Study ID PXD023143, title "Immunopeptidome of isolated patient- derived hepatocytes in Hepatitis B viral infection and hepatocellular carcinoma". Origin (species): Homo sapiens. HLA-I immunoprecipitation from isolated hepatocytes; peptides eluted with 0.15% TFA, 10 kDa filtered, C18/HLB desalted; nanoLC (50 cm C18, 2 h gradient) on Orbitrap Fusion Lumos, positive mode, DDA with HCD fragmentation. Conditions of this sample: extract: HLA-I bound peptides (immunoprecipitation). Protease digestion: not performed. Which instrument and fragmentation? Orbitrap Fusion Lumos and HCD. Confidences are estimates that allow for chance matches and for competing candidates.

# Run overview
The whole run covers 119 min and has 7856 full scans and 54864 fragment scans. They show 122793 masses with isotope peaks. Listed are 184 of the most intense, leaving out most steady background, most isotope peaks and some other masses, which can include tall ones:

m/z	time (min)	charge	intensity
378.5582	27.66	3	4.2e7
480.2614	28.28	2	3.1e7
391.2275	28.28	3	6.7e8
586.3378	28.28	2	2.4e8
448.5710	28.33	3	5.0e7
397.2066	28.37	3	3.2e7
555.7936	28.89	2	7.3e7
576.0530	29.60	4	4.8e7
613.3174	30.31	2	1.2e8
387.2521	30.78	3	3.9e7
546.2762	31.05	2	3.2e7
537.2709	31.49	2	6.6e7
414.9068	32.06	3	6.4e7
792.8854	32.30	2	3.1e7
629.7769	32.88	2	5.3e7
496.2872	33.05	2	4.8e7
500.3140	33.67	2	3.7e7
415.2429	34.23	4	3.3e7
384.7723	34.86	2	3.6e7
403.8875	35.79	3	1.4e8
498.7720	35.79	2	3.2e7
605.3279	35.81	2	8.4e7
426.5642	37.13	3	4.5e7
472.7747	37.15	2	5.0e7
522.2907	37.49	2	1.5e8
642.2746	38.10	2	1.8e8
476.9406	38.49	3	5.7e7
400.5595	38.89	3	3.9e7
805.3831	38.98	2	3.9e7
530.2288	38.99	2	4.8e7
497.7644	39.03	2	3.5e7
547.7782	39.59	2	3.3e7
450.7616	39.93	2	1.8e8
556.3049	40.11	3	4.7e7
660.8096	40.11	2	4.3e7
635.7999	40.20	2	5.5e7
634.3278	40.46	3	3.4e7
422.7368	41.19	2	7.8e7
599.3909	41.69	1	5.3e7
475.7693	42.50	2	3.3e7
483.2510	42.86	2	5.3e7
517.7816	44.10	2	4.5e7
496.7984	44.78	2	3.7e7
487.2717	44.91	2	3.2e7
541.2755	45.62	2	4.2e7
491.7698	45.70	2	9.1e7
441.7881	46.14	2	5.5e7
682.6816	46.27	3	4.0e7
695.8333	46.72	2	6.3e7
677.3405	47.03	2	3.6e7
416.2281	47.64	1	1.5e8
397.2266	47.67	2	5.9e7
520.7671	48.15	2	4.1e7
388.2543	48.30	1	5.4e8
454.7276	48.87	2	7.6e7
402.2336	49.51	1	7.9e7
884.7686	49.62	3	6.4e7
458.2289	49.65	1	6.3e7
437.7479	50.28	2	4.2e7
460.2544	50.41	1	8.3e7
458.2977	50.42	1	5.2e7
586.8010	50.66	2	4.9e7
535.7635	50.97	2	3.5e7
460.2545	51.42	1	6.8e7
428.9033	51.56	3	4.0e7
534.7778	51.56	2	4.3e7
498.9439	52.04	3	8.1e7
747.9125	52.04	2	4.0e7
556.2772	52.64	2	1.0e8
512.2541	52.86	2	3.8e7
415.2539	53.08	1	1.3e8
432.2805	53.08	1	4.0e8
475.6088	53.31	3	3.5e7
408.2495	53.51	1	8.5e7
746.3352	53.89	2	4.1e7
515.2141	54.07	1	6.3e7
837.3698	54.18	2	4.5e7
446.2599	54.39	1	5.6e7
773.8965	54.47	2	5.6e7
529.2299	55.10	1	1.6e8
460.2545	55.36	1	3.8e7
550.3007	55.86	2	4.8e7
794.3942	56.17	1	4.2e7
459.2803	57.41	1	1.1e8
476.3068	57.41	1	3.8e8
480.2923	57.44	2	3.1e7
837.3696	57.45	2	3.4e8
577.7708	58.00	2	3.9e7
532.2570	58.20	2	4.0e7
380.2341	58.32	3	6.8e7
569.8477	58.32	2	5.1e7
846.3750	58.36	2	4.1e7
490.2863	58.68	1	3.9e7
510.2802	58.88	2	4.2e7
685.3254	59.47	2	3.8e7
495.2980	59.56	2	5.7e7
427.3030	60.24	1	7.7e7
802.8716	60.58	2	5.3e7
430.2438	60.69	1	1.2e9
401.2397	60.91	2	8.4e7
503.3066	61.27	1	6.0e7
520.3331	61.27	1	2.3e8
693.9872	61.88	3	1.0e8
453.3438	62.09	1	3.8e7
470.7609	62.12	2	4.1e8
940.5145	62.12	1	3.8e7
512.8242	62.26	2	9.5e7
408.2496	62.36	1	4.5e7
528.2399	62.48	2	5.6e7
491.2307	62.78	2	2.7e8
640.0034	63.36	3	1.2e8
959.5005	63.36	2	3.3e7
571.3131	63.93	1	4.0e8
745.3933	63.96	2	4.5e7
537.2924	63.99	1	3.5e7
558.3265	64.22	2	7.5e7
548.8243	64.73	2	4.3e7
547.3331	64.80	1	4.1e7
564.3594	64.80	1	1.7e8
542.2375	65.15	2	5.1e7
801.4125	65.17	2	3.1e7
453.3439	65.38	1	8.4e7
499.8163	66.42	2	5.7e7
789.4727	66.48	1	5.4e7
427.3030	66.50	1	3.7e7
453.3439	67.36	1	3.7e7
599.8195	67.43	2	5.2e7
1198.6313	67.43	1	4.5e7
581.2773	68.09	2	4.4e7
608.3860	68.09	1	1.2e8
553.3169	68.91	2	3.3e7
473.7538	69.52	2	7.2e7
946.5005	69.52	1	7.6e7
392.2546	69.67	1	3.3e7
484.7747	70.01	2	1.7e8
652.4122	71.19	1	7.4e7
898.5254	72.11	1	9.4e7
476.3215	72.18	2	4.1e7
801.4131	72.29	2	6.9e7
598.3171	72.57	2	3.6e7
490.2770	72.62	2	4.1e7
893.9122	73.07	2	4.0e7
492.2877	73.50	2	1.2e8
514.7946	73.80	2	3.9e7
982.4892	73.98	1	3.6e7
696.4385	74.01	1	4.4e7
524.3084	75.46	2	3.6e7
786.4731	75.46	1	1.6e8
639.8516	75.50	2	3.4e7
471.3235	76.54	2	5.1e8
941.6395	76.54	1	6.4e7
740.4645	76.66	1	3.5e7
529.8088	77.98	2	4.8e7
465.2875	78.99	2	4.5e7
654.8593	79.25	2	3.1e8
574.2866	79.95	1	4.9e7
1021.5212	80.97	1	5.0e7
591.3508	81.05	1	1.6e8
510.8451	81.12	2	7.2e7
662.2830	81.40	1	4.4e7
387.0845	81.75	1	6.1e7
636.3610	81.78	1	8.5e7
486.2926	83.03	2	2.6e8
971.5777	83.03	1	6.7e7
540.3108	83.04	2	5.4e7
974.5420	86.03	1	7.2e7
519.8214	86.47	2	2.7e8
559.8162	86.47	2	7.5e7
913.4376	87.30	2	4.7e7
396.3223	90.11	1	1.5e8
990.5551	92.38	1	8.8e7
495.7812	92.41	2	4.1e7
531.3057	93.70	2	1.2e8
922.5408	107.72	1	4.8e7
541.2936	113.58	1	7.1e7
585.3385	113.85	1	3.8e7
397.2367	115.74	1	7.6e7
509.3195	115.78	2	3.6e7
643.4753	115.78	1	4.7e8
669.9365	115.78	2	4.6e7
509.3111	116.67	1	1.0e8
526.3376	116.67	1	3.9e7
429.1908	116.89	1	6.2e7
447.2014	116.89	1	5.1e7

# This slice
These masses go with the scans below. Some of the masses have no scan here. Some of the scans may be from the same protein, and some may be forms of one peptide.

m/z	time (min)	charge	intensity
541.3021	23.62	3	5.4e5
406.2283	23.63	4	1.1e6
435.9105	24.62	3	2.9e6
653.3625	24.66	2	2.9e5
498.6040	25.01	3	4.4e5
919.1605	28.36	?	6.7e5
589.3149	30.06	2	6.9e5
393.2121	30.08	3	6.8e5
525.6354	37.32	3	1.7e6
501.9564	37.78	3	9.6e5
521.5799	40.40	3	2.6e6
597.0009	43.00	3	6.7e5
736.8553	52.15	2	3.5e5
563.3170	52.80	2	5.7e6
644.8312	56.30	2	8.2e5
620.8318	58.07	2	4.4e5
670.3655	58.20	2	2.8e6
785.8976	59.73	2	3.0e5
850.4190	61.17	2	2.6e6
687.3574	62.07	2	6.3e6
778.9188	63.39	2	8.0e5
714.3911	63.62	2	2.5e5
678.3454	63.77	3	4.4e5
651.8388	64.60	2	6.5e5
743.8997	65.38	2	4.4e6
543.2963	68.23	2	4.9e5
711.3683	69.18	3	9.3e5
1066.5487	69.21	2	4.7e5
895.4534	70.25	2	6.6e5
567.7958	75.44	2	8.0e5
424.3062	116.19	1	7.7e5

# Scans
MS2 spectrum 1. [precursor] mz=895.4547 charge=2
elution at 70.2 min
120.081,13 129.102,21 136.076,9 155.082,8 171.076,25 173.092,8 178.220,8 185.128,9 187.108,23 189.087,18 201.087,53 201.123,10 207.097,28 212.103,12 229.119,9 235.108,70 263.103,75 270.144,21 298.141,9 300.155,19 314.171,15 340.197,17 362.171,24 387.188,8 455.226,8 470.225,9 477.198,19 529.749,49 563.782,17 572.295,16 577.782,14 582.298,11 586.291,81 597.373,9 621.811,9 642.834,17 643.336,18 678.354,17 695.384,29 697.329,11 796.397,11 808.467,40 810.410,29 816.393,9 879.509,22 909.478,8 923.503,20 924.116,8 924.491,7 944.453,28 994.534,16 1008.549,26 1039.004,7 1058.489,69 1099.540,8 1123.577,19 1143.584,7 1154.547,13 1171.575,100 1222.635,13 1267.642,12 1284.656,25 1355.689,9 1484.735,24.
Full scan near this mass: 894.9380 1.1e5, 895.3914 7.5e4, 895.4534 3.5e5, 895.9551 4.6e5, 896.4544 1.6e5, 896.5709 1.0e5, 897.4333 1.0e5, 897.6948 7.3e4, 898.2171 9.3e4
Explained peaks:
207.097  y2+ +ST
263.103  b2+ +DF
362.171  b3+ +V
477.198  b4+ +D
816.393  b7+ +PNK
944.453  b8+ +Q
1058.489  b9+ +N
529.749  b9++
1171.575  b10+ +L
586.291  b10++
1284.656  b11+ +I
642.834  b11++
1355.689  b12+ +A
678.354  b12++
1484.735  b13+ +E
189.087  y2-H2O+
1154.547  b10-NH3+
577.782  b10-NH3++
1267.642  b11-NH3+
235.108  a2+
1143.584  a10+
173.092  AE-CO internal
185.128  IA internal
187.108  VS internal
201.087  AE internal
201.123  EV-CO internal
212.103  PN internal
229.119  EV internal
300.155  AEV internal
314.171  IAE internal
340.197  PNK internal
387.188  AEVS internal
455.226  DPNK internal
582.298  PNKQN internal
695.384  PNKQNL internal
120.081  immonium F
643.336  b11++ iso1
Rank 1: DFVDPNKQNLIAEVST [high]
Source protein: Carbamoyl-phosphate synthase [ammonia], mitochondrial (CPS1, P31327)

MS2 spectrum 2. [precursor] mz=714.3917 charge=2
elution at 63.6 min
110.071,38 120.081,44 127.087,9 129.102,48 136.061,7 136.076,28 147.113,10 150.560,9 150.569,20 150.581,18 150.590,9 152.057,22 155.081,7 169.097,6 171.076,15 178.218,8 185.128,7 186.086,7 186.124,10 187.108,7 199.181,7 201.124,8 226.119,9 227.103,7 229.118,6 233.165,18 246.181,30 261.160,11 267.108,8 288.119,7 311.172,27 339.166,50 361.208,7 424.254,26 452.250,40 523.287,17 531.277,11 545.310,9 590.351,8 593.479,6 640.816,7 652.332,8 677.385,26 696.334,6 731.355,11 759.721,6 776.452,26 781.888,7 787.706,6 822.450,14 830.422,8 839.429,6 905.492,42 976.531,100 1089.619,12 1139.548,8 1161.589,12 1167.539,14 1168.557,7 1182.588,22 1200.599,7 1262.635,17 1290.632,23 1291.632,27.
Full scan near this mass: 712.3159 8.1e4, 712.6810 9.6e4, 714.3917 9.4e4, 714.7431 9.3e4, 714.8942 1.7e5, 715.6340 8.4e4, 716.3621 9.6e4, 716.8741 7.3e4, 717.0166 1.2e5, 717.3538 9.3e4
Explained peaks:
147.113  y1+ +K
246.181  y2+ +V
361.208  y3+ +D
590.351  y5+ +TK
677.385  y6+ +S
776.452  y7+ +V
905.492  y8+ +E
976.531  y9+ +A
1089.619  y10+ +I
545.310  y10++
339.166  b3+ +[Gln->pyro-Glu]-QNL
452.250  b4+ +I
523.287  b5+ +A
652.332  b6+ +E
129.102  y1-H2O+
311.172  a3+
424.254  a4+
169.097  VS-H2O internal
185.128  IA internal
187.108  VS internal
201.124  EV-CO internal
229.118  EV internal
Rank 1: [Gln->pyro-Glu]-QNLIAEVSTKDVK [high]
Source protein: Carbamoyl-phosphate synthase [ammonia], mitochondrial (CPS1, P31327)

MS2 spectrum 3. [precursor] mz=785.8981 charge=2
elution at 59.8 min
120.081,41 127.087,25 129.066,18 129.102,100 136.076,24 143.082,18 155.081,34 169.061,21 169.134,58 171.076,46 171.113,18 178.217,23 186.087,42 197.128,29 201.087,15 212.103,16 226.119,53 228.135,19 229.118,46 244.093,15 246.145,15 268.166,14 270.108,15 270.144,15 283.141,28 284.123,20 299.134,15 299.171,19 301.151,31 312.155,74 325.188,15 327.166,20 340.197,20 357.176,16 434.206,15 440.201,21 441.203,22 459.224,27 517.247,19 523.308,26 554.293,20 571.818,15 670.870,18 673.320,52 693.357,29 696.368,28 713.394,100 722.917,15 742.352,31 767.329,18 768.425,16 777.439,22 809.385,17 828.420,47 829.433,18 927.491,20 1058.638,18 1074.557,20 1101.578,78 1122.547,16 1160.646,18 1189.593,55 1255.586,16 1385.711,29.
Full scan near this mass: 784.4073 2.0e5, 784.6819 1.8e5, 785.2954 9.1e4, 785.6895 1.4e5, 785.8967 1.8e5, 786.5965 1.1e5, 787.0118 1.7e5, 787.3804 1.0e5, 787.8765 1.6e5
Explained peaks:
246.145  y2+ +NL
713.394  y6+
828.420  y7+ +D
927.491  y8+ +V
1074.557  y9+ +F
1189.593  y10+ +D
1385.711  y12+ +PV
693.357  y12++
186.087  b2+ +GQ
283.141  b3+ +P
228.135  y2-H2O+
229.118  y2-NH3+
357.176  y3-NH3+
696.368  y6-NH3+
169.061  b2-NH3+
312.155  PVD internal
325.188  QPV internal
340.197  PNK internal
459.224  PVDF internal
673.320  PVDFVD internal
120.081  immonium F
Rank 1: GQPVDFVDPNKQNL [high]
Source protein: Carbamoyl-phosphate synthase [ammonia], mitochondrial (CPS1, P31327)

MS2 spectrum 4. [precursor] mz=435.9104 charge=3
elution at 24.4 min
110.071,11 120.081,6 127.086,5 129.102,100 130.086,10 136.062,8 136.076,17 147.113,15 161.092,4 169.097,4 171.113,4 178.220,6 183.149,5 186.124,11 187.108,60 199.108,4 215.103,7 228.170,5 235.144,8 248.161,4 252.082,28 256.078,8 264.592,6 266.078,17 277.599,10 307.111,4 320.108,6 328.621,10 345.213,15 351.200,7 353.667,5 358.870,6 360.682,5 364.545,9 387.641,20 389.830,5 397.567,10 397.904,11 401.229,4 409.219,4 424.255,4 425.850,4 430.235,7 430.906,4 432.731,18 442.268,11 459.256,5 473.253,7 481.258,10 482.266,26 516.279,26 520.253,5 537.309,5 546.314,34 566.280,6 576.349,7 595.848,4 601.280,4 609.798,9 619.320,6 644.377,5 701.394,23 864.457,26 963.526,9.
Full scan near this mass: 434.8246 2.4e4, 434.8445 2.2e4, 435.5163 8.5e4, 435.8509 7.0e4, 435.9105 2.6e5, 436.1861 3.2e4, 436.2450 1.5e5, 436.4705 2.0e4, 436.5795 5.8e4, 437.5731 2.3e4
Explained peaks:
147.113  y1+ +K
248.161  y2+ +T
345.213  y3+ +P
459.256  y4+ +N
516.279  y5+ +G
644.377  y6+ +K
701.394  y7+ +G
351.200  y7++
864.457  y8+ +Y
432.731  y8++
963.526  y9+ +V
482.266  y9++
546.314  y10++ +K
364.545  y10+++
595.848  y11++ +V
397.567  y11+++
215.103  b2+ +DV
442.268  b4+ +KV
481.258  b9++
129.102  y1-H2O+
130.086  y1-NH3+
537.309  y10-H2O++
424.255  b4-H2O+
187.108  a2+
430.235  prec-NH3+++
171.113  PT-CO internal
186.124  GK internal
199.108  PT internal
228.170  VK internal
136.076  immonium Y
397.904  y11+++ iso1
Rank 1: DVKVYGKGNPTK [high]
Source protein: Carbamoyl-phosphate synthase [ammonia], mitochondrial (CPS1, P31327)

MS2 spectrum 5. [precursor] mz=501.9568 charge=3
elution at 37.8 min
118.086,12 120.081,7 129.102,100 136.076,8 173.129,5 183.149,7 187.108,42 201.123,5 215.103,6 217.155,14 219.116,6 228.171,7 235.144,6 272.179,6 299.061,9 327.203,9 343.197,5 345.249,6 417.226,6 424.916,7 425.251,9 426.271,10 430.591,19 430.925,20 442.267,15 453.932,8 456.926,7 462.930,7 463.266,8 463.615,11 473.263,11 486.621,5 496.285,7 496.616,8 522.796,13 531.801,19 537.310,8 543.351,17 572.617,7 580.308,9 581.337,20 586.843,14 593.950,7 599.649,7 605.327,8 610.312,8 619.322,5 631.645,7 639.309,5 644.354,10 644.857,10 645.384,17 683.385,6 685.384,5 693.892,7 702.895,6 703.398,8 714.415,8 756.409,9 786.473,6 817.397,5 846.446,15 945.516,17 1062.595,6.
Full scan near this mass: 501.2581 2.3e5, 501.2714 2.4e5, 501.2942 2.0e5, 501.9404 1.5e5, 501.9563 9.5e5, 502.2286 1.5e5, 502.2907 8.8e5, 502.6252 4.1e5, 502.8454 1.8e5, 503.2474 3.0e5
Relative to scan 4, the neutral mass is about 198.14 Da heavier. The peaks in common include scan 4's b2+ and b4+. Moved by the same mass, divided by the ion's charge: scan 4's y1+ to 345.249 (y3+ here), y3+ to 543.351 (y5+ here), y5+ to 714.415 (y7+ here), y8+ to 1062.595 (y10+ here), y8++ to 531.801 (y10++ here).
Explained peaks:
118.086  y1+ +V
217.155  y2+ +V
345.249  y3+ +K
173.129  y3++
543.351  y5+ +PT
272.179  y5++
714.415  y7+ +GN
1062.595  y10+ +YGK
531.801  y10++
581.337  y11++ +V
645.384  y12++ +K
430.591  y12+++
463.615  y13+++ +V
215.103  b2+ +DV
343.197  b3+ +K
442.267  b4+ +V
605.327  b5+ +Y
580.308  b11++
644.354  b12++ +K
693.892  b13++ +V
522.796  y10-H2O++
685.384  b13-NH3++
187.108  a2+
496.285  prec-NH3+++
327.203  PTK internal
426.271  PTKV internal
136.076  immonium Y
430.925  y12+++ iso1
496.616  prec-NH3+++ iso1
644.857  b12++ iso1
Rank 1: DVKVYGKGNPTKVV [high]
Source protein: Carbamoyl-phosphate synthase [ammonia], mitochondrial (CPS1, P31327)

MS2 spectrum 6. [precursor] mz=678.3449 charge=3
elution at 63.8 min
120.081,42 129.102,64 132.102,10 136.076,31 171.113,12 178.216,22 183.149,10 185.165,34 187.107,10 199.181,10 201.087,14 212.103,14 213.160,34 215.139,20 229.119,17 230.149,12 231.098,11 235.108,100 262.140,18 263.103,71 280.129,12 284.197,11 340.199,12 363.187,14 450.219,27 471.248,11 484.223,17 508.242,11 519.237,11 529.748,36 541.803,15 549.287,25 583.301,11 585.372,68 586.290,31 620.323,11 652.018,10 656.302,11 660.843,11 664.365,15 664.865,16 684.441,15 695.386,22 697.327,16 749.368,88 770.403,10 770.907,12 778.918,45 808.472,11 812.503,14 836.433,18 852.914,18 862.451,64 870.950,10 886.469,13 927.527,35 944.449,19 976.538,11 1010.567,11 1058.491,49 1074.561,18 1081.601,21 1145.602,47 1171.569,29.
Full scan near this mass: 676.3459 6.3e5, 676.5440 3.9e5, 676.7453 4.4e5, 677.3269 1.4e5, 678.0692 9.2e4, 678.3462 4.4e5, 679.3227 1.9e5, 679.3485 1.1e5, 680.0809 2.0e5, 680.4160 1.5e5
Against scan 1, the neutral mass is about 243.12 Da heavier. Shared peaks include scan 1's b2+, b8+, b9+, b9++, b10+ and b10++. Moved by the same mass: that scan's y2+ to 450.219 (y4+ here).
Explained peaks:
262.140  y2+ +KD
363.187  y3+ +T
450.219  y4+ +S
549.287  y5+ +V
749.368  y7+ +AE
862.451  y8+ +I
778.918  y14++
836.433  y15++ +D
263.103  b2+ +DF
944.449  b8+
1058.491  b9+ +N
529.748  b9++
1171.569  b10+ +L
586.290  b10++
664.365  y12-H2O++
770.403  y14-NH3++
235.108  a2+
187.107  VS internal
201.087  AE internal
212.103  PN internal
229.119  EV internal
230.149  TK internal
340.199  PNK internal
695.386  PNKQNL internal
120.081  immonium F
664.865  y12-H2O++ iso1
770.907  y14-NH3++ iso1
Rank 1: DFVDPNKQNLIAEVSTKD [high]
Source protein: Carbamoyl-phosphate synthase [ammonia], mitochondrial (CPS1, P31327)

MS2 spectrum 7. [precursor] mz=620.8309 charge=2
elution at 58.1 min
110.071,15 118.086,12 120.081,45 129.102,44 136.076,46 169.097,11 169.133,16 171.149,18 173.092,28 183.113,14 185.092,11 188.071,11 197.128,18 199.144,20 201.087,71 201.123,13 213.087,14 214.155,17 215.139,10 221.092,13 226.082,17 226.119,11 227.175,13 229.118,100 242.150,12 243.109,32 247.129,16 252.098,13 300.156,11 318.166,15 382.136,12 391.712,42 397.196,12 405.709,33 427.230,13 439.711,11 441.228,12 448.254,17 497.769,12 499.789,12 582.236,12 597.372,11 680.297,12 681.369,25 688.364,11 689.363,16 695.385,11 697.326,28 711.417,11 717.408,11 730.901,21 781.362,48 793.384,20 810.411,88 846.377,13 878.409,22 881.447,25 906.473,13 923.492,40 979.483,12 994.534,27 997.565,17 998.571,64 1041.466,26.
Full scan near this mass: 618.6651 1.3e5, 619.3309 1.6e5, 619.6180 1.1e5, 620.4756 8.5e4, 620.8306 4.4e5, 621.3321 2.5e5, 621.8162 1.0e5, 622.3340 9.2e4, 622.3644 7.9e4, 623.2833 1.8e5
Explained peaks:
118.086  y1+ +V
247.129  y2+ +E
318.166  y3+ +A
213.087  b2+ +DP
697.326  b6+
810.411  b7+ +L
405.709  b7++
923.492  b8+ +I
994.534  b9+ +A
497.769  b9++
229.118  y2-H2O+
300.156  y3-H2O+
680.297  b6-NH3+
793.384  b7-NH3+
397.196  b7-NH3++
906.473  b8-NH3+
185.092  a2+
695.385  PNKQNL internal
Rank 1: DPNKQNLIAEV [high]
Source protein: Carbamoyl-phosphate synthase [ammonia], mitochondrial (CPS1, P31327)

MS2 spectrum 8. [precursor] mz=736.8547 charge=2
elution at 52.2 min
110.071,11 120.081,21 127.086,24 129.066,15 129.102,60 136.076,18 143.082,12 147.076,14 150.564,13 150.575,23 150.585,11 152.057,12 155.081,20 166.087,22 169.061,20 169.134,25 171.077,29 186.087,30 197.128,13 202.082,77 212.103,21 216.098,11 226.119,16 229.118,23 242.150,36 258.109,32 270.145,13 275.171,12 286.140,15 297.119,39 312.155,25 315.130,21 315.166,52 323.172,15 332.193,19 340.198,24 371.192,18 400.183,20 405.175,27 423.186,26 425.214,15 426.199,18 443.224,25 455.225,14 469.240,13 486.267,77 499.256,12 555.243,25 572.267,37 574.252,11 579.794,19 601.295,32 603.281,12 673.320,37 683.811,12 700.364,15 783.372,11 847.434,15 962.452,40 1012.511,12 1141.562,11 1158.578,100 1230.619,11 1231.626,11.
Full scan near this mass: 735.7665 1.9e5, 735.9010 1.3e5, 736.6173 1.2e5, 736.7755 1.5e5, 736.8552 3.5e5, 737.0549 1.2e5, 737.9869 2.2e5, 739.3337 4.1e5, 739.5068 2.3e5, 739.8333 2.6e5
Explained peaks:
147.076  y1+ +Q
275.171  y2+ +K
486.267  y4+ +PN
601.295  y5+ +D
700.364  y6+ +V
847.434  y7+ +F
962.452  y8+ +D
1158.578  y10+ +PV
579.794  y10++
315.130  b3+ +EGQ
129.066  y1-H2O+
469.240  y4-NH3+
1141.562  y10-NH3+
169.061  b2-H2O+
297.119  b3-H2O+
312.155  PVD internal
340.198  PNK internal
426.199  VDPN internal
455.225  DPNK internal
673.320  PVDFVD internal
120.081  immonium F
Rank 1: EGQPVDFVDPNKQ [high]
Source protein: Carbamoyl-phosphate synthase [ammonia], mitochondrial (CPS1, P31327)

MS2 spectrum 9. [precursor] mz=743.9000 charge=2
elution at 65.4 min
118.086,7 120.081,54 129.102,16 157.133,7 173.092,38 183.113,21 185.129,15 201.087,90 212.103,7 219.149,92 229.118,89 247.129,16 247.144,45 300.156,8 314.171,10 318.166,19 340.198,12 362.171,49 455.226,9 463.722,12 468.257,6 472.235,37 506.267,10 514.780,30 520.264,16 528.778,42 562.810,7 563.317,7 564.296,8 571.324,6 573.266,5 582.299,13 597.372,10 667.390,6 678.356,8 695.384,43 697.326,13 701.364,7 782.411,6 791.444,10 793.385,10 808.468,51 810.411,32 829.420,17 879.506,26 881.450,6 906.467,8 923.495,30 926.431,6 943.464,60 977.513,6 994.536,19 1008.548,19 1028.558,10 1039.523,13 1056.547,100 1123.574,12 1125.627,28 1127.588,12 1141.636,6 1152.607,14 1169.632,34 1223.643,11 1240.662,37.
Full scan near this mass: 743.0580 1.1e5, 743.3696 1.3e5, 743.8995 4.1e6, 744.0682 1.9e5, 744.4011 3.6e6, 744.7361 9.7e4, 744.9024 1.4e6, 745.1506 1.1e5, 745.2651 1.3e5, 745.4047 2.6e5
Against scan 7, this peptide measures about 246.14 Da heavier. Recurring here: that scan's y1+, y2+ and y3+. Moved by the same mass, divided by the ion's charge: scan 7's b6+ to 943.464 (b8+ here), b7+ to 1056.547 (b9+ here), b7++ to 528.778 (b9++ here), b8+ to 1169.632 (b10+ here), b9+ to 1240.662 (b11+ here).
Explained peaks:
118.086  y1+ +V
247.129  y2+ +E
318.166  y3+ +A
1125.627  y10+
563.317  y10++
247.144  b2+ +FV
362.171  b3+ +D
573.266  b5+ +PN
701.364  b6+ +K
829.420  b7+ +Q
943.464  b8+ +N
472.235  b8++
1056.547  b9+ +L
528.778  b9++
1169.632  b10+ +I
1240.662  b11+ +A
229.118  y2-H2O+
300.156  y3-H2O+
926.431  b8-NH3+
463.722  b8-NH3++
1039.523  b9-NH3+
520.264  b9-NH3++
1152.607  b10-NH3+
1223.643  b11-NH3+
219.149  a2+
1028.558  a9+
1141.636  a10+
157.133  IA-CO internal
173.092  AE-CO internal
185.129  IA internal
201.087  AE internal
212.103  PN internal
314.171  IAE internal
340.198  PNK internal
455.226  DPNK internal
468.257  PNKQ internal
582.299  PNKQN internal
695.384  PNKQNL internal
120.081  immonium F
Rank 1: FVDPNKQNLIAEV [high]
Source protein: Carbamoyl-phosphate synthase [ammonia], mitochondrial (CPS1, P31327)

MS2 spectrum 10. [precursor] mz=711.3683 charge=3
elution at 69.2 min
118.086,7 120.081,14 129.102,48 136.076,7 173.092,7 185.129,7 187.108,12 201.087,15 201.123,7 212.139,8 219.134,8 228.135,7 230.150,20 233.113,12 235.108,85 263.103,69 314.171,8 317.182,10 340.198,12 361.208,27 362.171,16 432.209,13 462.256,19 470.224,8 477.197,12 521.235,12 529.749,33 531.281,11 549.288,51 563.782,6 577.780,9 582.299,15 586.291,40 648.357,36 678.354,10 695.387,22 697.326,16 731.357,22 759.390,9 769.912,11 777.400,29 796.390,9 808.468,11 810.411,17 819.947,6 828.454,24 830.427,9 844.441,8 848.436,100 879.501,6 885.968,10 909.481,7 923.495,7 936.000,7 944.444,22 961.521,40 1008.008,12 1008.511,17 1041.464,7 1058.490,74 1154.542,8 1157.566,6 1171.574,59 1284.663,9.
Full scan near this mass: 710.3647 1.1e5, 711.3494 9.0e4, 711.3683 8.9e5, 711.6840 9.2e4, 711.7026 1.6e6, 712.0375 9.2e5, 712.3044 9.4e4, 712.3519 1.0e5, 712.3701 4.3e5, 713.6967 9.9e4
Relative to scan 6, the neutral mass is about 99.07 Da heavier. The peaks in common include that scan's b2+, b8+, b9+, b9++, b10+ and b10++. Shifted by that mass: that scan's y2+ to 361.208 (y3+ here), y3+ to 462.256 (y4+ here), y4+ to 549.288 (y5+ here), y5+ to 648.357 (y6+ here), y7+ to 848.436 (y8+ here).
Explained peaks:
118.086  y1+ +V
233.113  y2+ +D
361.208  y3+ +K
462.256  y4+ +T
549.288  y5+ +S
648.357  y6+ +V
777.400  y7+ +E
848.436  y8+ +A
961.521  y9+ +I
828.454  y15++
885.968  y16++ +D
263.103  b2+ +DF
362.171  b3+ +V
477.197  b4+ +D
944.444  b8+
1058.490  b9+ +N
529.749  b9++
1171.574  b10+ +L
586.291  b10++
1284.663  b11+ +I
678.354  b12++ +A
1008.008  b18++
531.281  y5-H2O+
759.390  y7-H2O+
830.427  y8-H2O+
819.947  y15-NH3++
1041.464  b9-NH3+
521.235  b9-NH3++
1154.542  b10-NH3+
577.780  b10-NH3++
235.108  a2+
173.092  AE-CO internal
185.129  IA internal
187.108  VS internal
201.087  AE internal
212.139  TK-H2O internal
228.135  NL internal
230.150  TK internal
314.171  IAE internal
317.182  STK internal
340.198  PNK internal
432.209  STKD internal
582.299  PNKQN internal
695.387  PNKQNL internal
120.081  immonium F
1008.511  b18++ iso1
Rank 1: DFVDPNKQNLIAEVSTKDV [high]
Source protein: Carbamoyl-phosphate synthase [ammonia], mitochondrial (CPS1, P31327)

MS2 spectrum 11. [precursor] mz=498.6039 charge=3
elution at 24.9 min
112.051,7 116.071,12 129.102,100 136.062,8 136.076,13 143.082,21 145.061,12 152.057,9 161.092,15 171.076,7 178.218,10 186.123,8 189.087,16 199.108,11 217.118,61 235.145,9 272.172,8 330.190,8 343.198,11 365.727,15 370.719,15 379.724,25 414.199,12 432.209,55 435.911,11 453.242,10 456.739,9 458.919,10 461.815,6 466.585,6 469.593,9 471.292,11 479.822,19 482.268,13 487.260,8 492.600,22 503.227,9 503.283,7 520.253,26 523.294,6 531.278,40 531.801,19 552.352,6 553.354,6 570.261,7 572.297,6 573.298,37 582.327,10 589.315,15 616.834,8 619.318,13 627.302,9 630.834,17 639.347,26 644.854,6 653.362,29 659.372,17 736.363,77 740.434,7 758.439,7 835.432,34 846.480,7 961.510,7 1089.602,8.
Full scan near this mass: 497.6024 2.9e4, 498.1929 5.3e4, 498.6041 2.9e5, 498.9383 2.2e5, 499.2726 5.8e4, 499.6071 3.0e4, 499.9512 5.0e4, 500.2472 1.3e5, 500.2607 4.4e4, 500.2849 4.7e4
Explained peaks:
217.118  y2+ +PT
573.298  y6+
736.363  y7+ +Y
835.432  y8+ +V
482.268  y9++ +K
531.801  y10++ +V
589.315  y11++ +D
653.362  y12++ +K
435.911  y12+++
469.593  y13+++ +T
189.087  b2+ +ST
432.209  b4+ +KD
531.278  b5+ +V
659.372  b6+ +K
330.190  b6++
758.439  b7+ +V
379.724  b7++
582.327  b11++
639.347  b12++ +N
199.108  y2-H2O+
644.854  y12-NH3++
171.076  b2-H2O+
414.199  b4-H2O+
740.434  b7-H2O+
370.719  b7-H2O++
1089.602  b10-NH3+
630.834  b12-NH3++
161.092  a2+
503.283  a5+
492.600  prec-H2O+++
186.123  GK internal
343.198  KDV internal
471.292  KDVK internal
136.076  immonium Y
Rank 1: STKDVKVYGKGNPT [high]
Source protein: Carbamoyl-phosphate synthase [ammonia], mitochondrial (CPS1, P31327)

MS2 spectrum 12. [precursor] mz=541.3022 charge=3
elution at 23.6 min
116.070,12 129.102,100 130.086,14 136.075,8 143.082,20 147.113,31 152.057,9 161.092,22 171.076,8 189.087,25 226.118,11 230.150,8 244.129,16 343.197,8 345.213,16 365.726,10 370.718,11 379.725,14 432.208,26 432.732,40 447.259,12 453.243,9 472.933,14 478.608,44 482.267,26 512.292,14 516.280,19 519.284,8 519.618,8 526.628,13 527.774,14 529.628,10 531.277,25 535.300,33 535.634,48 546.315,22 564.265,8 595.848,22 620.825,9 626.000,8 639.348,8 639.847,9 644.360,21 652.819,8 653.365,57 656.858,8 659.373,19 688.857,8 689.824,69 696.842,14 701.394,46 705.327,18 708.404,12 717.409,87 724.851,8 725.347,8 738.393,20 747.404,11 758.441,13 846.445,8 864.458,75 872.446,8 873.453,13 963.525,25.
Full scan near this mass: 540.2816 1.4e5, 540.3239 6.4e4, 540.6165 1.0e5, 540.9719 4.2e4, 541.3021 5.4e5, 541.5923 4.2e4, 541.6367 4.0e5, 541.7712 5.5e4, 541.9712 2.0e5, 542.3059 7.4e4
Against scan 11, the neutral mass is about 128.09 Da heavier. Shared peaks include scan 11's b2+, b4+, b5+, b6+, b7+, b7++ and b12++. Moved by the same mass, divided by the ion's charge: scan 11's y2+ to 345.213 (y3+ here), y6+ to 701.394 (y7+ here), y7+ to 864.458 (y8+ here), y8+ to 963.525 (y9+ here), y9++ to 546.315 (y10++ here).
Explained peaks:
147.113  y1+ +K
345.213  y3+ +PT
516.280  y5+ +GN
701.394  y7+ +GK
864.458  y8+ +Y
432.732  y8++
963.525  y9+ +V
482.267  y9++
546.315  y10++ +K
595.848  y11++ +V
653.365  y12++ +D
717.409  y13++ +K
478.608  y13+++
512.292  y14+++ +T
189.087  b2+ +ST
432.208  b4+ +KD
531.277  b5+ +V
659.373  b6+ +K
758.441  b7+ +V
379.725  b7++
639.348  b12++
738.393  b14++ +PT
129.102  y1-H2O+
130.086  y1-NH3+
230.150  y2-H2O+
116.070  y2-NH3++
846.445  y8-H2O+
708.404  y13-H2O++
171.076  b2-H2O+
370.718  b7-H2O++
161.092  a2+
535.300  prec-H2O+++
244.129  KD internal
343.197  KDV internal
136.075  immonium Y
535.634  prec-H2O+++ iso1
639.847  b12++ iso1
Rank 1: STKDVKVYGKGNPTK [high]
Source protein: Carbamoyl-phosphate synthase [ammonia], mitochondrial (CPS1, P31327)

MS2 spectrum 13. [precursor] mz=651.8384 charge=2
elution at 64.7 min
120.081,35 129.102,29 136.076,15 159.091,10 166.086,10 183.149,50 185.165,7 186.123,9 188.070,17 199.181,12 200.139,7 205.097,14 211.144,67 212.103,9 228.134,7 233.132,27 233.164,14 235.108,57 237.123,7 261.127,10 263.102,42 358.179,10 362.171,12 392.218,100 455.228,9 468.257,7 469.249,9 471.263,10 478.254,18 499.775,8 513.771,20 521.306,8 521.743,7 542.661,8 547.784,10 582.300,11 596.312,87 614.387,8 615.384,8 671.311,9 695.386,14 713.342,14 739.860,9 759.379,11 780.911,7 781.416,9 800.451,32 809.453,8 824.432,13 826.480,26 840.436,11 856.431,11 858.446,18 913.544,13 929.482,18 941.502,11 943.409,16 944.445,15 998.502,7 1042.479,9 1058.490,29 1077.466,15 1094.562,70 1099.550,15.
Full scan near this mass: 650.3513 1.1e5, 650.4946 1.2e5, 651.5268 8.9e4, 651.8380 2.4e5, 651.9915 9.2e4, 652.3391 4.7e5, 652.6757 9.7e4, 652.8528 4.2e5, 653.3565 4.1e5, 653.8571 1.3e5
Relative to scan 1, the neutral mass is about 487.23 Da lighter. Recurring here: that scan's b2+, b3+, b8+ and b9+.
Explained peaks:
615.384  y5+
826.480  y7+ +PN
941.502  y8+ +D
471.263  y8++
263.102  b2+ +DF
362.171  b3+ +V
944.445  b8+
1058.490  b9+ +N
809.453  y7-NH3+
235.108  a2+
455.228  DPNK internal
468.257  PNKQ internal
582.300  PNKQN internal
695.386  PNKQNL internal
120.081  immonium F
Rank 1: DFVDPNKQNLI [high]
Source protein: Carbamoyl-phosphate synthase [ammonia], mitochondrial (CPS1, P31327)

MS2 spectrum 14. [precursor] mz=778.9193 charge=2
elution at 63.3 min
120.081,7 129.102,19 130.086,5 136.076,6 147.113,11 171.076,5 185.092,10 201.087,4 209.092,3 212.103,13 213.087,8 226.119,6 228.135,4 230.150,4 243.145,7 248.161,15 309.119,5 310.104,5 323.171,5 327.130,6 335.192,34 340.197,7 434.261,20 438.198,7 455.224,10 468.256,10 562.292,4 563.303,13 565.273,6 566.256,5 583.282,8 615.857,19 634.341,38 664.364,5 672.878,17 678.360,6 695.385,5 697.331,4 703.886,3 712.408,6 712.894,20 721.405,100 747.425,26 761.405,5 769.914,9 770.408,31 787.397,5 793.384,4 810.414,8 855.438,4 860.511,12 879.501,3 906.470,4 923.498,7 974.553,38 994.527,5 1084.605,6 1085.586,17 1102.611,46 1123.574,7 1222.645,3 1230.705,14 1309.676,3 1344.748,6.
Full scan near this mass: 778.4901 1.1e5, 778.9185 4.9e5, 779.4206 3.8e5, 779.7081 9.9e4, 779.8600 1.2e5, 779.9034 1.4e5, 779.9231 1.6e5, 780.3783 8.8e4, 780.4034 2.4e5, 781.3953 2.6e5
Compared with scan 7, this peptide measures about 316.18 Da heavier. Recurring here: scan 7's b2+, b6+, b7+, b8+ and b9+. Shifted by that mass: that scan's y1+ to 434.261 (y4+ here), y2+ to 563.303 (y5+ here), y3+ to 634.341 (y6+ here).
Explained peaks:
147.113  y1+ +K
248.161  y2+ +T
335.192  y3+ +S
434.261  y4+ +V
563.303  y5+ +E
634.341  y6+ +A
747.425  y7+ +I
860.511  y8+ +L
974.553  y9+ +N
1102.611  y10+ +Q
1230.705  y11+ +K
615.857  y11++
1344.748  y12+ +N
672.878  y12++
721.405  y13++ +P
213.087  b2+ +DP
327.130  b3+ +N
455.224  b4+ +K
583.282  b5+ +Q
697.331  b6+ +N
810.414  b7+ +L
923.498  b8+ +I
994.527  b9+ +A
1123.574  b10+ +E
562.292  b10++
1222.645  b11+ +V
1309.676  b12+ +S
129.102  y1-H2O+
130.086  y1-NH3+
230.150  y2-H2O+
1084.605  y10-H2O+
1085.586  y10-NH3+
664.364  y12-NH3++
712.894  y13-NH3++
309.119  b3-H2O+
310.104  b3-NH3+
438.198  b4-NH3+
565.273  b5-H2O+
566.256  b5-NH3+
793.384  b7-NH3+
906.470  b8-NH3+
185.092  a2+
769.914  prec-H2O++
770.408  prec-NH3++
201.087  AE internal
212.103  PN internal
228.135  NL internal
243.145  NK internal
340.197  PNK internal
468.256  PNKQ internal
695.385  PNKQNL internal
Rank 1: DPNKQNLIAEVSTK [high]
Source protein: Carbamoyl-phosphate synthase [ammonia], mitochondrial (CPS1, P31327)

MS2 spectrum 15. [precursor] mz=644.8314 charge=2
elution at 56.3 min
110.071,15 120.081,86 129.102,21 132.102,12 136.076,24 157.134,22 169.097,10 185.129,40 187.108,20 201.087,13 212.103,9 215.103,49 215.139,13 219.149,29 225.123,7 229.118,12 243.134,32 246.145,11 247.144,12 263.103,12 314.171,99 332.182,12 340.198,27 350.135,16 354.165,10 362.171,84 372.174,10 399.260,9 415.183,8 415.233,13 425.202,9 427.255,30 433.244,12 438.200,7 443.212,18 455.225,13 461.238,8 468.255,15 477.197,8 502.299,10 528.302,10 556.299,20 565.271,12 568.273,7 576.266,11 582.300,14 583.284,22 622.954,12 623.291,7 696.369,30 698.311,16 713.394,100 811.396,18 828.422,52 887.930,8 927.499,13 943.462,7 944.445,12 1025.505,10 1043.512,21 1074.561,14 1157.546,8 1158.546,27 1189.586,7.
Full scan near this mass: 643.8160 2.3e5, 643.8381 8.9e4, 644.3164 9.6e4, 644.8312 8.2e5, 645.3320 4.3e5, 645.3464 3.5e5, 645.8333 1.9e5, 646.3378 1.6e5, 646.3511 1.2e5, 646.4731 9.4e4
Compared with scan 3, the neutral mass is about 282.13 Da lighter. Recurring here: scan 3's y2+, y6+, y7+, y9+ and y10+.
Explained peaks:
132.102  y1+ +L
246.145  y2+ +N
502.299  y4+ +KQ
713.394  y6+ +PN
828.422  y7+ +D
1074.561  y9+ +FV
1189.586  y10+ +D
215.103  b2+ +VD
362.171  b3+ +F
461.238  b4+ +V
576.266  b5+ +D
1043.512  b9+
229.118  y2-NH3+
696.369  y6-NH3+
811.396  y7-NH3+
1025.505  b9-H2O+
187.108  a2+
433.244  a4+
212.103  PN internal
219.149  FV-CO internal
247.144  FV internal
263.103  DF internal
340.198  PNK internal
455.225  DPNK internal
468.255  PNKQ internal
477.197  DFVD internal
582.300  PNKQN internal
120.081  immonium F
Rank 1: VDFVDPNKQNL [high]
Source protein: Carbamoyl-phosphate synthase [ammonia], mitochondrial (CPS1, P31327)

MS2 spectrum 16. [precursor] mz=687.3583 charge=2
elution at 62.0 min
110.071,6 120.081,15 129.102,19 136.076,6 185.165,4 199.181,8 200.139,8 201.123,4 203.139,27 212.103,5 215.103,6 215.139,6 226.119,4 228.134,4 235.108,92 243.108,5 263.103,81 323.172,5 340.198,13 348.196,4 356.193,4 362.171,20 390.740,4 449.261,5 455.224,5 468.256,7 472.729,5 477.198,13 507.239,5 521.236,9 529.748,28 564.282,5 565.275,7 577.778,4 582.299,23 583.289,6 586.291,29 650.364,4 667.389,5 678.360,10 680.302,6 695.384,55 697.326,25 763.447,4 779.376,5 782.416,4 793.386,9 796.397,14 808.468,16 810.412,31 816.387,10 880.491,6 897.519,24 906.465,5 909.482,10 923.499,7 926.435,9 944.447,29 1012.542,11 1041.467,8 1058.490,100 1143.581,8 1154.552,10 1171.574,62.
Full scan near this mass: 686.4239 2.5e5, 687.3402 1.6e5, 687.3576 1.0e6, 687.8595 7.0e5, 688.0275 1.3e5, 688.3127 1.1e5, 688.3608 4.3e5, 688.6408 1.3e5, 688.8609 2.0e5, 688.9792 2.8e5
Relative to scan 13, the neutral mass is about 71.04 Da heavier. Shared peaks include scan 13's b2+, b3+, b8+ and b9+. Shifted by that mass: that scan's y7+ to 897.519 (y8+ here), y8+ to 1012.542 (y9+ here).
Explained peaks:
203.139  y2+ +IA
897.519  y8+
449.261  y8++
1012.542  y9+ +D
263.103  b2+ +DF
362.171  b3+ +V
477.198  b4+ +D
816.387  b7+ +PNK
944.447  b8+ +Q
472.729  b8++
1058.490  b9+ +N
529.748  b9++
1171.574  b10+ +L
586.291  b10++
880.491  y8-NH3+
926.435  b8-H2O+
1041.467  b9-NH3+
521.236  b9-NH3++
1154.552  b10-NH3+
577.778  b10-NH3++
235.108  a2+
1143.581  a10+
200.139  NL-CO internal
212.103  PN internal
215.103  VD internal
228.134  NL internal
243.108  QN internal
340.198  PNK internal
356.193  QNL internal
455.224  DPNK internal
468.256  PNKQ internal
582.299  PNKQN internal
695.384  PNKQNL internal
120.081  immonium F
Rank 1: DFVDPNKQNLIA [high]
Source protein: Carbamoyl-phosphate synthase [ammonia], mitochondrial (CPS1, P31327)

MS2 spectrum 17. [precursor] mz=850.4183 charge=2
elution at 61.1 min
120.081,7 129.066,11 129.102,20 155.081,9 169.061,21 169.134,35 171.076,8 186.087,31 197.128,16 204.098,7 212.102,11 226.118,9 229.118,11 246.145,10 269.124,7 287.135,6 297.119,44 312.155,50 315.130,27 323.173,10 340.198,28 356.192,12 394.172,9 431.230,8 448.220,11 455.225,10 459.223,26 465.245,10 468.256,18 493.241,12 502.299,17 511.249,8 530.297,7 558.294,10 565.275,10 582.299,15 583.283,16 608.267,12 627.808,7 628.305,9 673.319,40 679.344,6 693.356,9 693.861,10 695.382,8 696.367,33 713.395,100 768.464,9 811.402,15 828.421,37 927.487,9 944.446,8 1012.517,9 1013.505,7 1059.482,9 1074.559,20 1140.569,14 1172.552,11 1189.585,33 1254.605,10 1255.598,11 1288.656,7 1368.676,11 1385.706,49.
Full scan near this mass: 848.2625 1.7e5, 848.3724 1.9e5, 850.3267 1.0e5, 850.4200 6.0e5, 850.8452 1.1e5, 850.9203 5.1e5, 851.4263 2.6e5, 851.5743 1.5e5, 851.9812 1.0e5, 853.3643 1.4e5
Compared with scan 3, this peptide measures about 129.04 Da heavier. Recurring here: scan 3's y2+, y6+, y7+, y8+, y9+, y10+, y12+ and y12++. Moved by the same mass: that scan's b2+ to 315.130 (b3+ here).
Explained peaks:
246.145  y2+ +NL
502.299  y4+ +KQ
713.395  y6+ +PN
828.421  y7+ +D
927.487  y8+ +V
1074.559  y9+ +F
1189.585  y10+ +D
1288.656  y11+ +V
1385.706  y12+ +P
693.356  y12++
315.130  b3+ +EGQ
511.249  b5+ +PV
229.118  y2-NH3+
356.192  y3-H2O+
696.367  y6-NH3+
811.402  y7-NH3+
1172.552  y10-NH3+
1368.676  y12-NH3+
169.061  b2-H2O+
297.119  b3-H2O+
394.172  b4-H2O+
493.241  b5-H2O+
608.267  b6-H2O+
287.135  a3+
169.134  PV-CO internal
186.087  GQ internal
197.128  PV internal
212.102  PN internal
226.118  QP internal
312.155  PVD internal
340.198  PNK internal
455.225  DPNK internal
459.223  PVDF internal
468.256  PNKQ internal
558.294  PVDFV internal
582.299  PNKQN internal
673.319  PVDFVD internal
120.081  immonium F
693.861  y12++ iso1
Rank 1: EGQPVDFVDPNKQNL [high]
Source protein: Carbamoyl-phosphate synthase [ammonia], mitochondrial (CPS1, P31327)

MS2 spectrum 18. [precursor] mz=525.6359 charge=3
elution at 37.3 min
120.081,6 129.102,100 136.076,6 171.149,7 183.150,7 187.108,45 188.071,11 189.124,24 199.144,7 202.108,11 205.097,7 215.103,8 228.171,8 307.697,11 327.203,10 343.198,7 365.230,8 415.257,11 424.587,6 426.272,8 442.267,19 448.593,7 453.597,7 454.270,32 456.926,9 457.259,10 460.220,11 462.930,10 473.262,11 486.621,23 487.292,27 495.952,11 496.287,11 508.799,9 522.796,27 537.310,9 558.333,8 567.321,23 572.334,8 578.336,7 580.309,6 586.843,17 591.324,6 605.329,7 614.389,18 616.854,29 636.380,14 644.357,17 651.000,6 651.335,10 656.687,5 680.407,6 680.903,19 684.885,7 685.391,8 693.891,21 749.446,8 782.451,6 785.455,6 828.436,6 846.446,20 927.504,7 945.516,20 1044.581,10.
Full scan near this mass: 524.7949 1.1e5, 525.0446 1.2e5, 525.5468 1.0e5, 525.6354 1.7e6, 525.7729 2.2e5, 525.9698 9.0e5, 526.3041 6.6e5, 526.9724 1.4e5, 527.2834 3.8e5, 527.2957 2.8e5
Relative to scan 5, the neutral mass is about 71.04 Da heavier. Recurring here: that scan's b2+, b3+, b4+, b5+, b11++, b12++ and b13++. Shifted by that mass, divided by the ion's charge: scan 5's y1+ to 189.124 (y2+ here), y5+ to 614.389 (y6+ here), y5++ to 307.697 (y6++ here), y7+ to 785.455 (y8+ here), y10++ to 567.321 (y11++ here).
Explained peaks:
189.124  y2+ +VA
614.389  y6+
307.697  y6++
785.455  y8+ +GN
567.321  y11++ +YGK
616.854  y12++ +V
680.903  y13++ +K
454.270  y13+++
487.292  y14+++ +V
215.103  b2+ +DV
343.198  b3+ +K
442.267  b4+ +V
605.329  b5+ +Y
580.309  b11++
644.357  b12++ +K
693.891  b13++ +V
684.885  b13-H2O++
187.108  a2+
327.203  PTK internal
426.272  PTKV internal
136.076  immonium Y
685.391  b13-H2O++ iso1
Rank 1: DVKVYGKGNPTKVVA [high]
Source protein: Carbamoyl-phosphate synthase [ammonia], mitochondrial (CPS1, P31327)

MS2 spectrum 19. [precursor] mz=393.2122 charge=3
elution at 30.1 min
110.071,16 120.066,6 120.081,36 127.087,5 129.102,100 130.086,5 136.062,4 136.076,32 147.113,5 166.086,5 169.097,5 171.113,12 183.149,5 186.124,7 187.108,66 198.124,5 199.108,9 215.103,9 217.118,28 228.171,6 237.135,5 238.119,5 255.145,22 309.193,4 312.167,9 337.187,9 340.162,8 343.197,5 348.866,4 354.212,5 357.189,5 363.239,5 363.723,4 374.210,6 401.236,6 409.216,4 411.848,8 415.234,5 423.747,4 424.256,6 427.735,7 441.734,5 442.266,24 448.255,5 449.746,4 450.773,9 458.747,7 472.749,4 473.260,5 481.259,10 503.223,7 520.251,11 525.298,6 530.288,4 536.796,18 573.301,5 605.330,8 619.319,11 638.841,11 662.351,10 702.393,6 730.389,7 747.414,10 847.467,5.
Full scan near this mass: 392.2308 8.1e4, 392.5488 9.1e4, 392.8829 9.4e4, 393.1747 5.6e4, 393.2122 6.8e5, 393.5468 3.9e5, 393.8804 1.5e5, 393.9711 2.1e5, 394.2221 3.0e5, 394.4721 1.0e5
Relative to scan 4, the neutral mass is about 128.09 Da lighter. The peaks in common include scan 4's b2+, b4+ and b9++. Shifted by that mass: scan 4's y2+ to 120.066 (y1+ here), y3+ to 217.118 (y2+ here), y7+ to 573.301 (y6+ here).
Explained peaks:
120.066  y1+ +T
217.118  y2+ +P
573.301  y6+
215.103  b2+ +DV
343.197  b3+ +K
442.266  b4+ +V
605.330  b5+ +Y
662.351  b6+ +G
847.467  b8+ +KG
481.259  b9++ +N
199.108  y2-H2O+
409.216  y8-H2O++
473.260  y9-H2O++
424.256  b4-H2O+
415.234  b8-H2O++
472.749  b9-NH3++
187.108  a2+
357.189  GKGN internal
448.255  KVYG internal
136.076  immonium Y
Rank 1: DVKVYGKGNPT [high]
Source protein: Carbamoyl-phosphate synthase [ammonia], mitochondrial (CPS1, P31327)

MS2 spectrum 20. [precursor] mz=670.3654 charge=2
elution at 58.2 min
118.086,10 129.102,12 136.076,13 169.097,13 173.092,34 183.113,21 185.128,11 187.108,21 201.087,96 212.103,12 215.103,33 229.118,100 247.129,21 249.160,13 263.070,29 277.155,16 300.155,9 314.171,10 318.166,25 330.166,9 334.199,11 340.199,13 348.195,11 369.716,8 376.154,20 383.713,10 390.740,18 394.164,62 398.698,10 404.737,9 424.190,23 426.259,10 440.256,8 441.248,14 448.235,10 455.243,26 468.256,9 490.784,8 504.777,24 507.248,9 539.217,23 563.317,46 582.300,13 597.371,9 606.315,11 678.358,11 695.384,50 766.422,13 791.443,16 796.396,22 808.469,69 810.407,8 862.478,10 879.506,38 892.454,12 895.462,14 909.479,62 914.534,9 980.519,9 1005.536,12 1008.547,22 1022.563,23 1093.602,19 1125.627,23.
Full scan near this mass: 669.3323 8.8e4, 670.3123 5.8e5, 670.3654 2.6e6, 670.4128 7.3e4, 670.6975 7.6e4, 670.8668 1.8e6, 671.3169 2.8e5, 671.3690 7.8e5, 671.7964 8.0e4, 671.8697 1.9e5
Relative to scan 7, this peptide measures about 99.07 Da heavier. Shared peaks include that scan's y1+, y2+ and y3+. Shifted by that mass, divided by the ion's charge: scan 7's b6+ to 796.396 (b7+ here), b7+ to 909.479 (b8+ here), b7++ to 455.243 (b8++ here), b8+ to 1022.563 (b9+ here), b9+ to 1093.602 (b10+ here).
Explained peaks:
118.086  y1+ +V
247.129  y2+ +E
318.166  y3+ +A
914.534  y8+
1125.627  y10+ +PN
563.317  y10++
215.103  b2+ +VD
796.396  b7+
398.698  b7++
909.479  b8+ +L
455.243  b8++
1022.563  b9+ +I
1093.602  b10+ +A
229.118  y2-H2O+
300.155  y3-H2O+
892.454  b8-NH3+
1005.536  b9-NH3+
187.108  a2+
314.171  IAE internal
340.199  PNK internal
468.256  PNKQ internal
582.300  PNKQN internal
695.384  PNKQNL internal
Rank 1: VDPNKQNLIAEV [high]
Source protein: Carbamoyl-phosphate synthase [ammonia], mitochondrial (CPS1, P31327)

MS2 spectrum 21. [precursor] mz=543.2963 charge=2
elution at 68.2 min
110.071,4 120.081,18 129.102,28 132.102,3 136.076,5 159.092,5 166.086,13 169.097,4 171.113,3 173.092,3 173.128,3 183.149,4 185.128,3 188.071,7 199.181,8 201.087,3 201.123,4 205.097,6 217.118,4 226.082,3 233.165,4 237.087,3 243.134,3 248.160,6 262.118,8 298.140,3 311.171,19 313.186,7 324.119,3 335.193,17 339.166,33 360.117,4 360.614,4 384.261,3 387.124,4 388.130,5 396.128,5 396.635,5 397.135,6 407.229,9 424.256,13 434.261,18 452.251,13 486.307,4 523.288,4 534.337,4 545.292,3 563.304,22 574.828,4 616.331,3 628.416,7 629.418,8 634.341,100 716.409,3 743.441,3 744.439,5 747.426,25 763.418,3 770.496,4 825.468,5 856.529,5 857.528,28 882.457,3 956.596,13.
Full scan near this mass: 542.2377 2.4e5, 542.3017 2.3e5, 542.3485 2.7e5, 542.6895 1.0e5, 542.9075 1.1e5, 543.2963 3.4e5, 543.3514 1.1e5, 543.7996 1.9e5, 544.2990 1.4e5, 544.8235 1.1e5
Relative to scan 2, this peptide measures about 342.19 Da lighter. Recurring here: scan 2's b3+, b4+ and b5+. Moved by the same mass: that scan's y5+ to 248.160 (y2+ here), y6+ to 335.193 (y3+ here), y7+ to 434.261 (y4+ here), y8+ to 563.304 (y5+ here), y9+ to 634.341 (y6+ here).
Explained peaks:
248.160  y2+ +TK
335.193  y3+ +S
434.261  y4+ +V
563.304  y5+ +E
634.341  y6+ +A
747.426  y7+ +I
226.082  b2+ +[Gln->pyro-Glu]-QN
339.166  b3+ +L
452.251  b4+ +I
523.288  b5+ +A
129.102  y1-H2O+
545.292  y5-H2O+
616.331  y6-H2O+
311.171  a3+
424.256  a4+
173.092  AE-CO internal
185.128  IA internal
201.087  AE internal
Rank 1: [Gln->pyro-Glu]-QNLIAEVSTK [high]
Source protein: Carbamoyl-phosphate synthase [ammonia], mitochondrial (CPS1, P31327)

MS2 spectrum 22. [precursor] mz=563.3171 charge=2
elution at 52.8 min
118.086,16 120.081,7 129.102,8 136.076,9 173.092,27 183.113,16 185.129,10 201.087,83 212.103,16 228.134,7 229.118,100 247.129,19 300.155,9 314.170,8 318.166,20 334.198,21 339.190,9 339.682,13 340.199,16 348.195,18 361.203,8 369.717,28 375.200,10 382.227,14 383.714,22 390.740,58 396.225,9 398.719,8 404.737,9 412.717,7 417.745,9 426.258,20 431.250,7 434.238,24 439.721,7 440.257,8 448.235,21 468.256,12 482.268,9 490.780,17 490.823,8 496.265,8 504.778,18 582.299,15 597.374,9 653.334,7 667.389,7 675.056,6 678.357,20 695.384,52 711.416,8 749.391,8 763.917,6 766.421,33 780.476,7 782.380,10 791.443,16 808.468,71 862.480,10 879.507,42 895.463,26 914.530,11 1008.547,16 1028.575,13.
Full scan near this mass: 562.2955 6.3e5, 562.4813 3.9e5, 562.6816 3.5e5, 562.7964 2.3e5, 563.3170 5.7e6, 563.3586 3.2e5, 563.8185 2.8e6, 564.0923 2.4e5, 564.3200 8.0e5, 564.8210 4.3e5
Relative to scan 7, the neutral mass is about 115.03 Da lighter. The peaks in common include scan 7's y1+, y2+ and y3+. Moved by the same mass, divided by the ion's charge: scan 7's b6+ to 582.299 (b5+ here), b7+ to 695.384 (b6+ here), b7++ to 348.195 (b6++ here), b8+ to 808.468 (b7+ here), b9+ to 879.507 (b8+ here).
Explained peaks:
118.086  y1+ +V
247.129  y2+ +E
318.166  y3+ +A
431.250  y4+ +I
914.530  y8+
1028.575  y9+ +N
212.103  b2+ +PN
340.199  b3+ +K
468.256  b4+ +Q
582.299  b5+ +N
695.384  b6+ +L
348.195  b6++
808.468  b7+ +I
404.737  b7++
879.507  b8+ +A
440.257  b8++
1008.547  b9+ +E
504.778  b9++
229.118  y2-H2O+
300.155  y3-H2O+
678.357  b6-NH3+
339.190  b6-H2O++
339.682  b6-NH3++
791.443  b7-NH3+
396.225  b7-NH3++
862.480  b8-NH3+
496.265  b9-NH3++
667.389  a6+
780.476  a7+
173.092  AE-CO internal
185.129  IA internal
201.087  AE internal
228.134  NL internal
314.170  IAE internal
Rank 1: PNKQNLIAEV [high]
Source protein: Carbamoyl-phosphate synthase [ammonia], mitochondrial (CPS1, P31327)

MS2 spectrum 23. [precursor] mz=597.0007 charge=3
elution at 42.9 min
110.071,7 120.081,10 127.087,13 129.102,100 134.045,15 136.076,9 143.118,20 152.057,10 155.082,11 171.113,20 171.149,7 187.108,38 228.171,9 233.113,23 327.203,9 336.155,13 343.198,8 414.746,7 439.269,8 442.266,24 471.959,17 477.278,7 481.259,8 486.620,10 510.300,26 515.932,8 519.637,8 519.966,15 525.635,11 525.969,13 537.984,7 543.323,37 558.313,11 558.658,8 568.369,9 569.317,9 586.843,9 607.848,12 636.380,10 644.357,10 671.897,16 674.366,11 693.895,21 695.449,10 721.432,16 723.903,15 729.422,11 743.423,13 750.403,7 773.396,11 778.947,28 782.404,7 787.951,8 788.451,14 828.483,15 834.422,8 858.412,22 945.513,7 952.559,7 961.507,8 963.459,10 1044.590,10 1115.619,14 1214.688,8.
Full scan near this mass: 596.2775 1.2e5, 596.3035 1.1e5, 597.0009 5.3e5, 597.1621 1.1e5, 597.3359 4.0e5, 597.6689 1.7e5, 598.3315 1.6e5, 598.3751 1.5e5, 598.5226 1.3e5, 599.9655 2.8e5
Against scan 18, this peptide measures about 214.09 Da heavier. Shared peaks include scan 18's b3+, b4+, b12++ and b13++. Moved by the same mass, divided by the ion's charge: that scan's y6+ to 828.483 (y8+ here), y6++ to 414.746 (y8++ here), y11++ to 674.366 (y13++ here), y12++ to 723.903 (y14++ here), y13++ to 787.951 (y15++ here).
Explained peaks:
134.045  y1+ +D
233.113  y2+ +V
828.483  y8+
414.746  y8++
674.366  y13++
723.903  y14++ +V
787.951  y15++ +K
525.635  y15+++
558.658  y16+++ +V
343.198  b3+ +DVK
442.266  b4+ +V
961.507  b9+
481.259  b9++
644.357  b12++ +PTK
693.895  b13++ +V
743.423  b14++ +V
778.947  b15++ +A
187.108  a2+
327.203  PTK internal
136.076  immonium Y
525.969  y15+++ iso1
788.451  y15++ iso1
Rank 1: DVKVYGKGNPTKVVAVD [high]
Source protein: Carbamoyl-phosphate synthase [ammonia], mitochondrial (CPS1, P31327)

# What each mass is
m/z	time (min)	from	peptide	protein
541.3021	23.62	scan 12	STKDVKVYGKGNPTK	CPS1
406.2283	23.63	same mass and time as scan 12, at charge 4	STKDVKVYGKGNPTK	CPS1
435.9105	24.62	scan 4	DVKVYGKGNPTK	CPS1
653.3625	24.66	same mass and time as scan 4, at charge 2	DVKVYGKGNPTK	CPS1
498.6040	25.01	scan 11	STKDVKVYGKGNPT	CPS1
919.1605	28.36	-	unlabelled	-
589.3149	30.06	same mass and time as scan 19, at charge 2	DVKVYGKGNPT	CPS1
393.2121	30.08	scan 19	DVKVYGKGNPT	CPS1
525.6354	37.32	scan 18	DVKVYGKGNPTKVVA	CPS1
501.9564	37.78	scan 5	DVKVYGKGNPTKVV	CPS1
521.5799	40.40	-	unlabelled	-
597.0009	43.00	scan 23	DVKVYGKGNPTKVVAVD	CPS1
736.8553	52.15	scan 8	EGQPVDFVDPNKQ	CPS1
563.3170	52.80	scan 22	PNKQNLIAEV	CPS1
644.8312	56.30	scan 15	VDFVDPNKQNL	CPS1
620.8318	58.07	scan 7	DPNKQNLIAEV	CPS1
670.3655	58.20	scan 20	VDPNKQNLIAEV	CPS1
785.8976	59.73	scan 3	GQPVDFVDPNKQNL	CPS1
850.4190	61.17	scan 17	EGQPVDFVDPNKQNL	CPS1
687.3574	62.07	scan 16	DFVDPNKQNLIA	CPS1
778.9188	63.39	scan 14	DPNKQNLIAEVSTK	CPS1
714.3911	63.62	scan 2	[Gln->pyro-Glu]-QNLIAEVSTKDVK	CPS1
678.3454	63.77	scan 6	DFVDPNKQNLIAEVSTKD	CPS1
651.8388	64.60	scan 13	DFVDPNKQNLI	CPS1
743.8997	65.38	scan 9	FVDPNKQNLIAEV	CPS1
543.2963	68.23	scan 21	[Gln->pyro-Glu]-QNLIAEVSTK	CPS1
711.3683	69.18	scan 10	DFVDPNKQNLIAEVSTKDV	CPS1
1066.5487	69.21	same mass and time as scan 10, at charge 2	DFVDPNKQNLIAEVSTKDV	CPS1
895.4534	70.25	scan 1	DFVDPNKQNLIAEVST	CPS1
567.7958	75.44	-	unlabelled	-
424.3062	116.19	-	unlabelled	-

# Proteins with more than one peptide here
- Scans 1, 2, 3, 4, 5, 6, 7, 8, 9, 10, 11, 12, 13, 14, 15, 16, 17, 18, 19, 20, 21, 22 and 23: 23 peptides of Carbamoyl-phosphate synthase [ammonia], mitochondrial (CPS1, P31327). These scans cover residues 186-224 of its 1500 residues.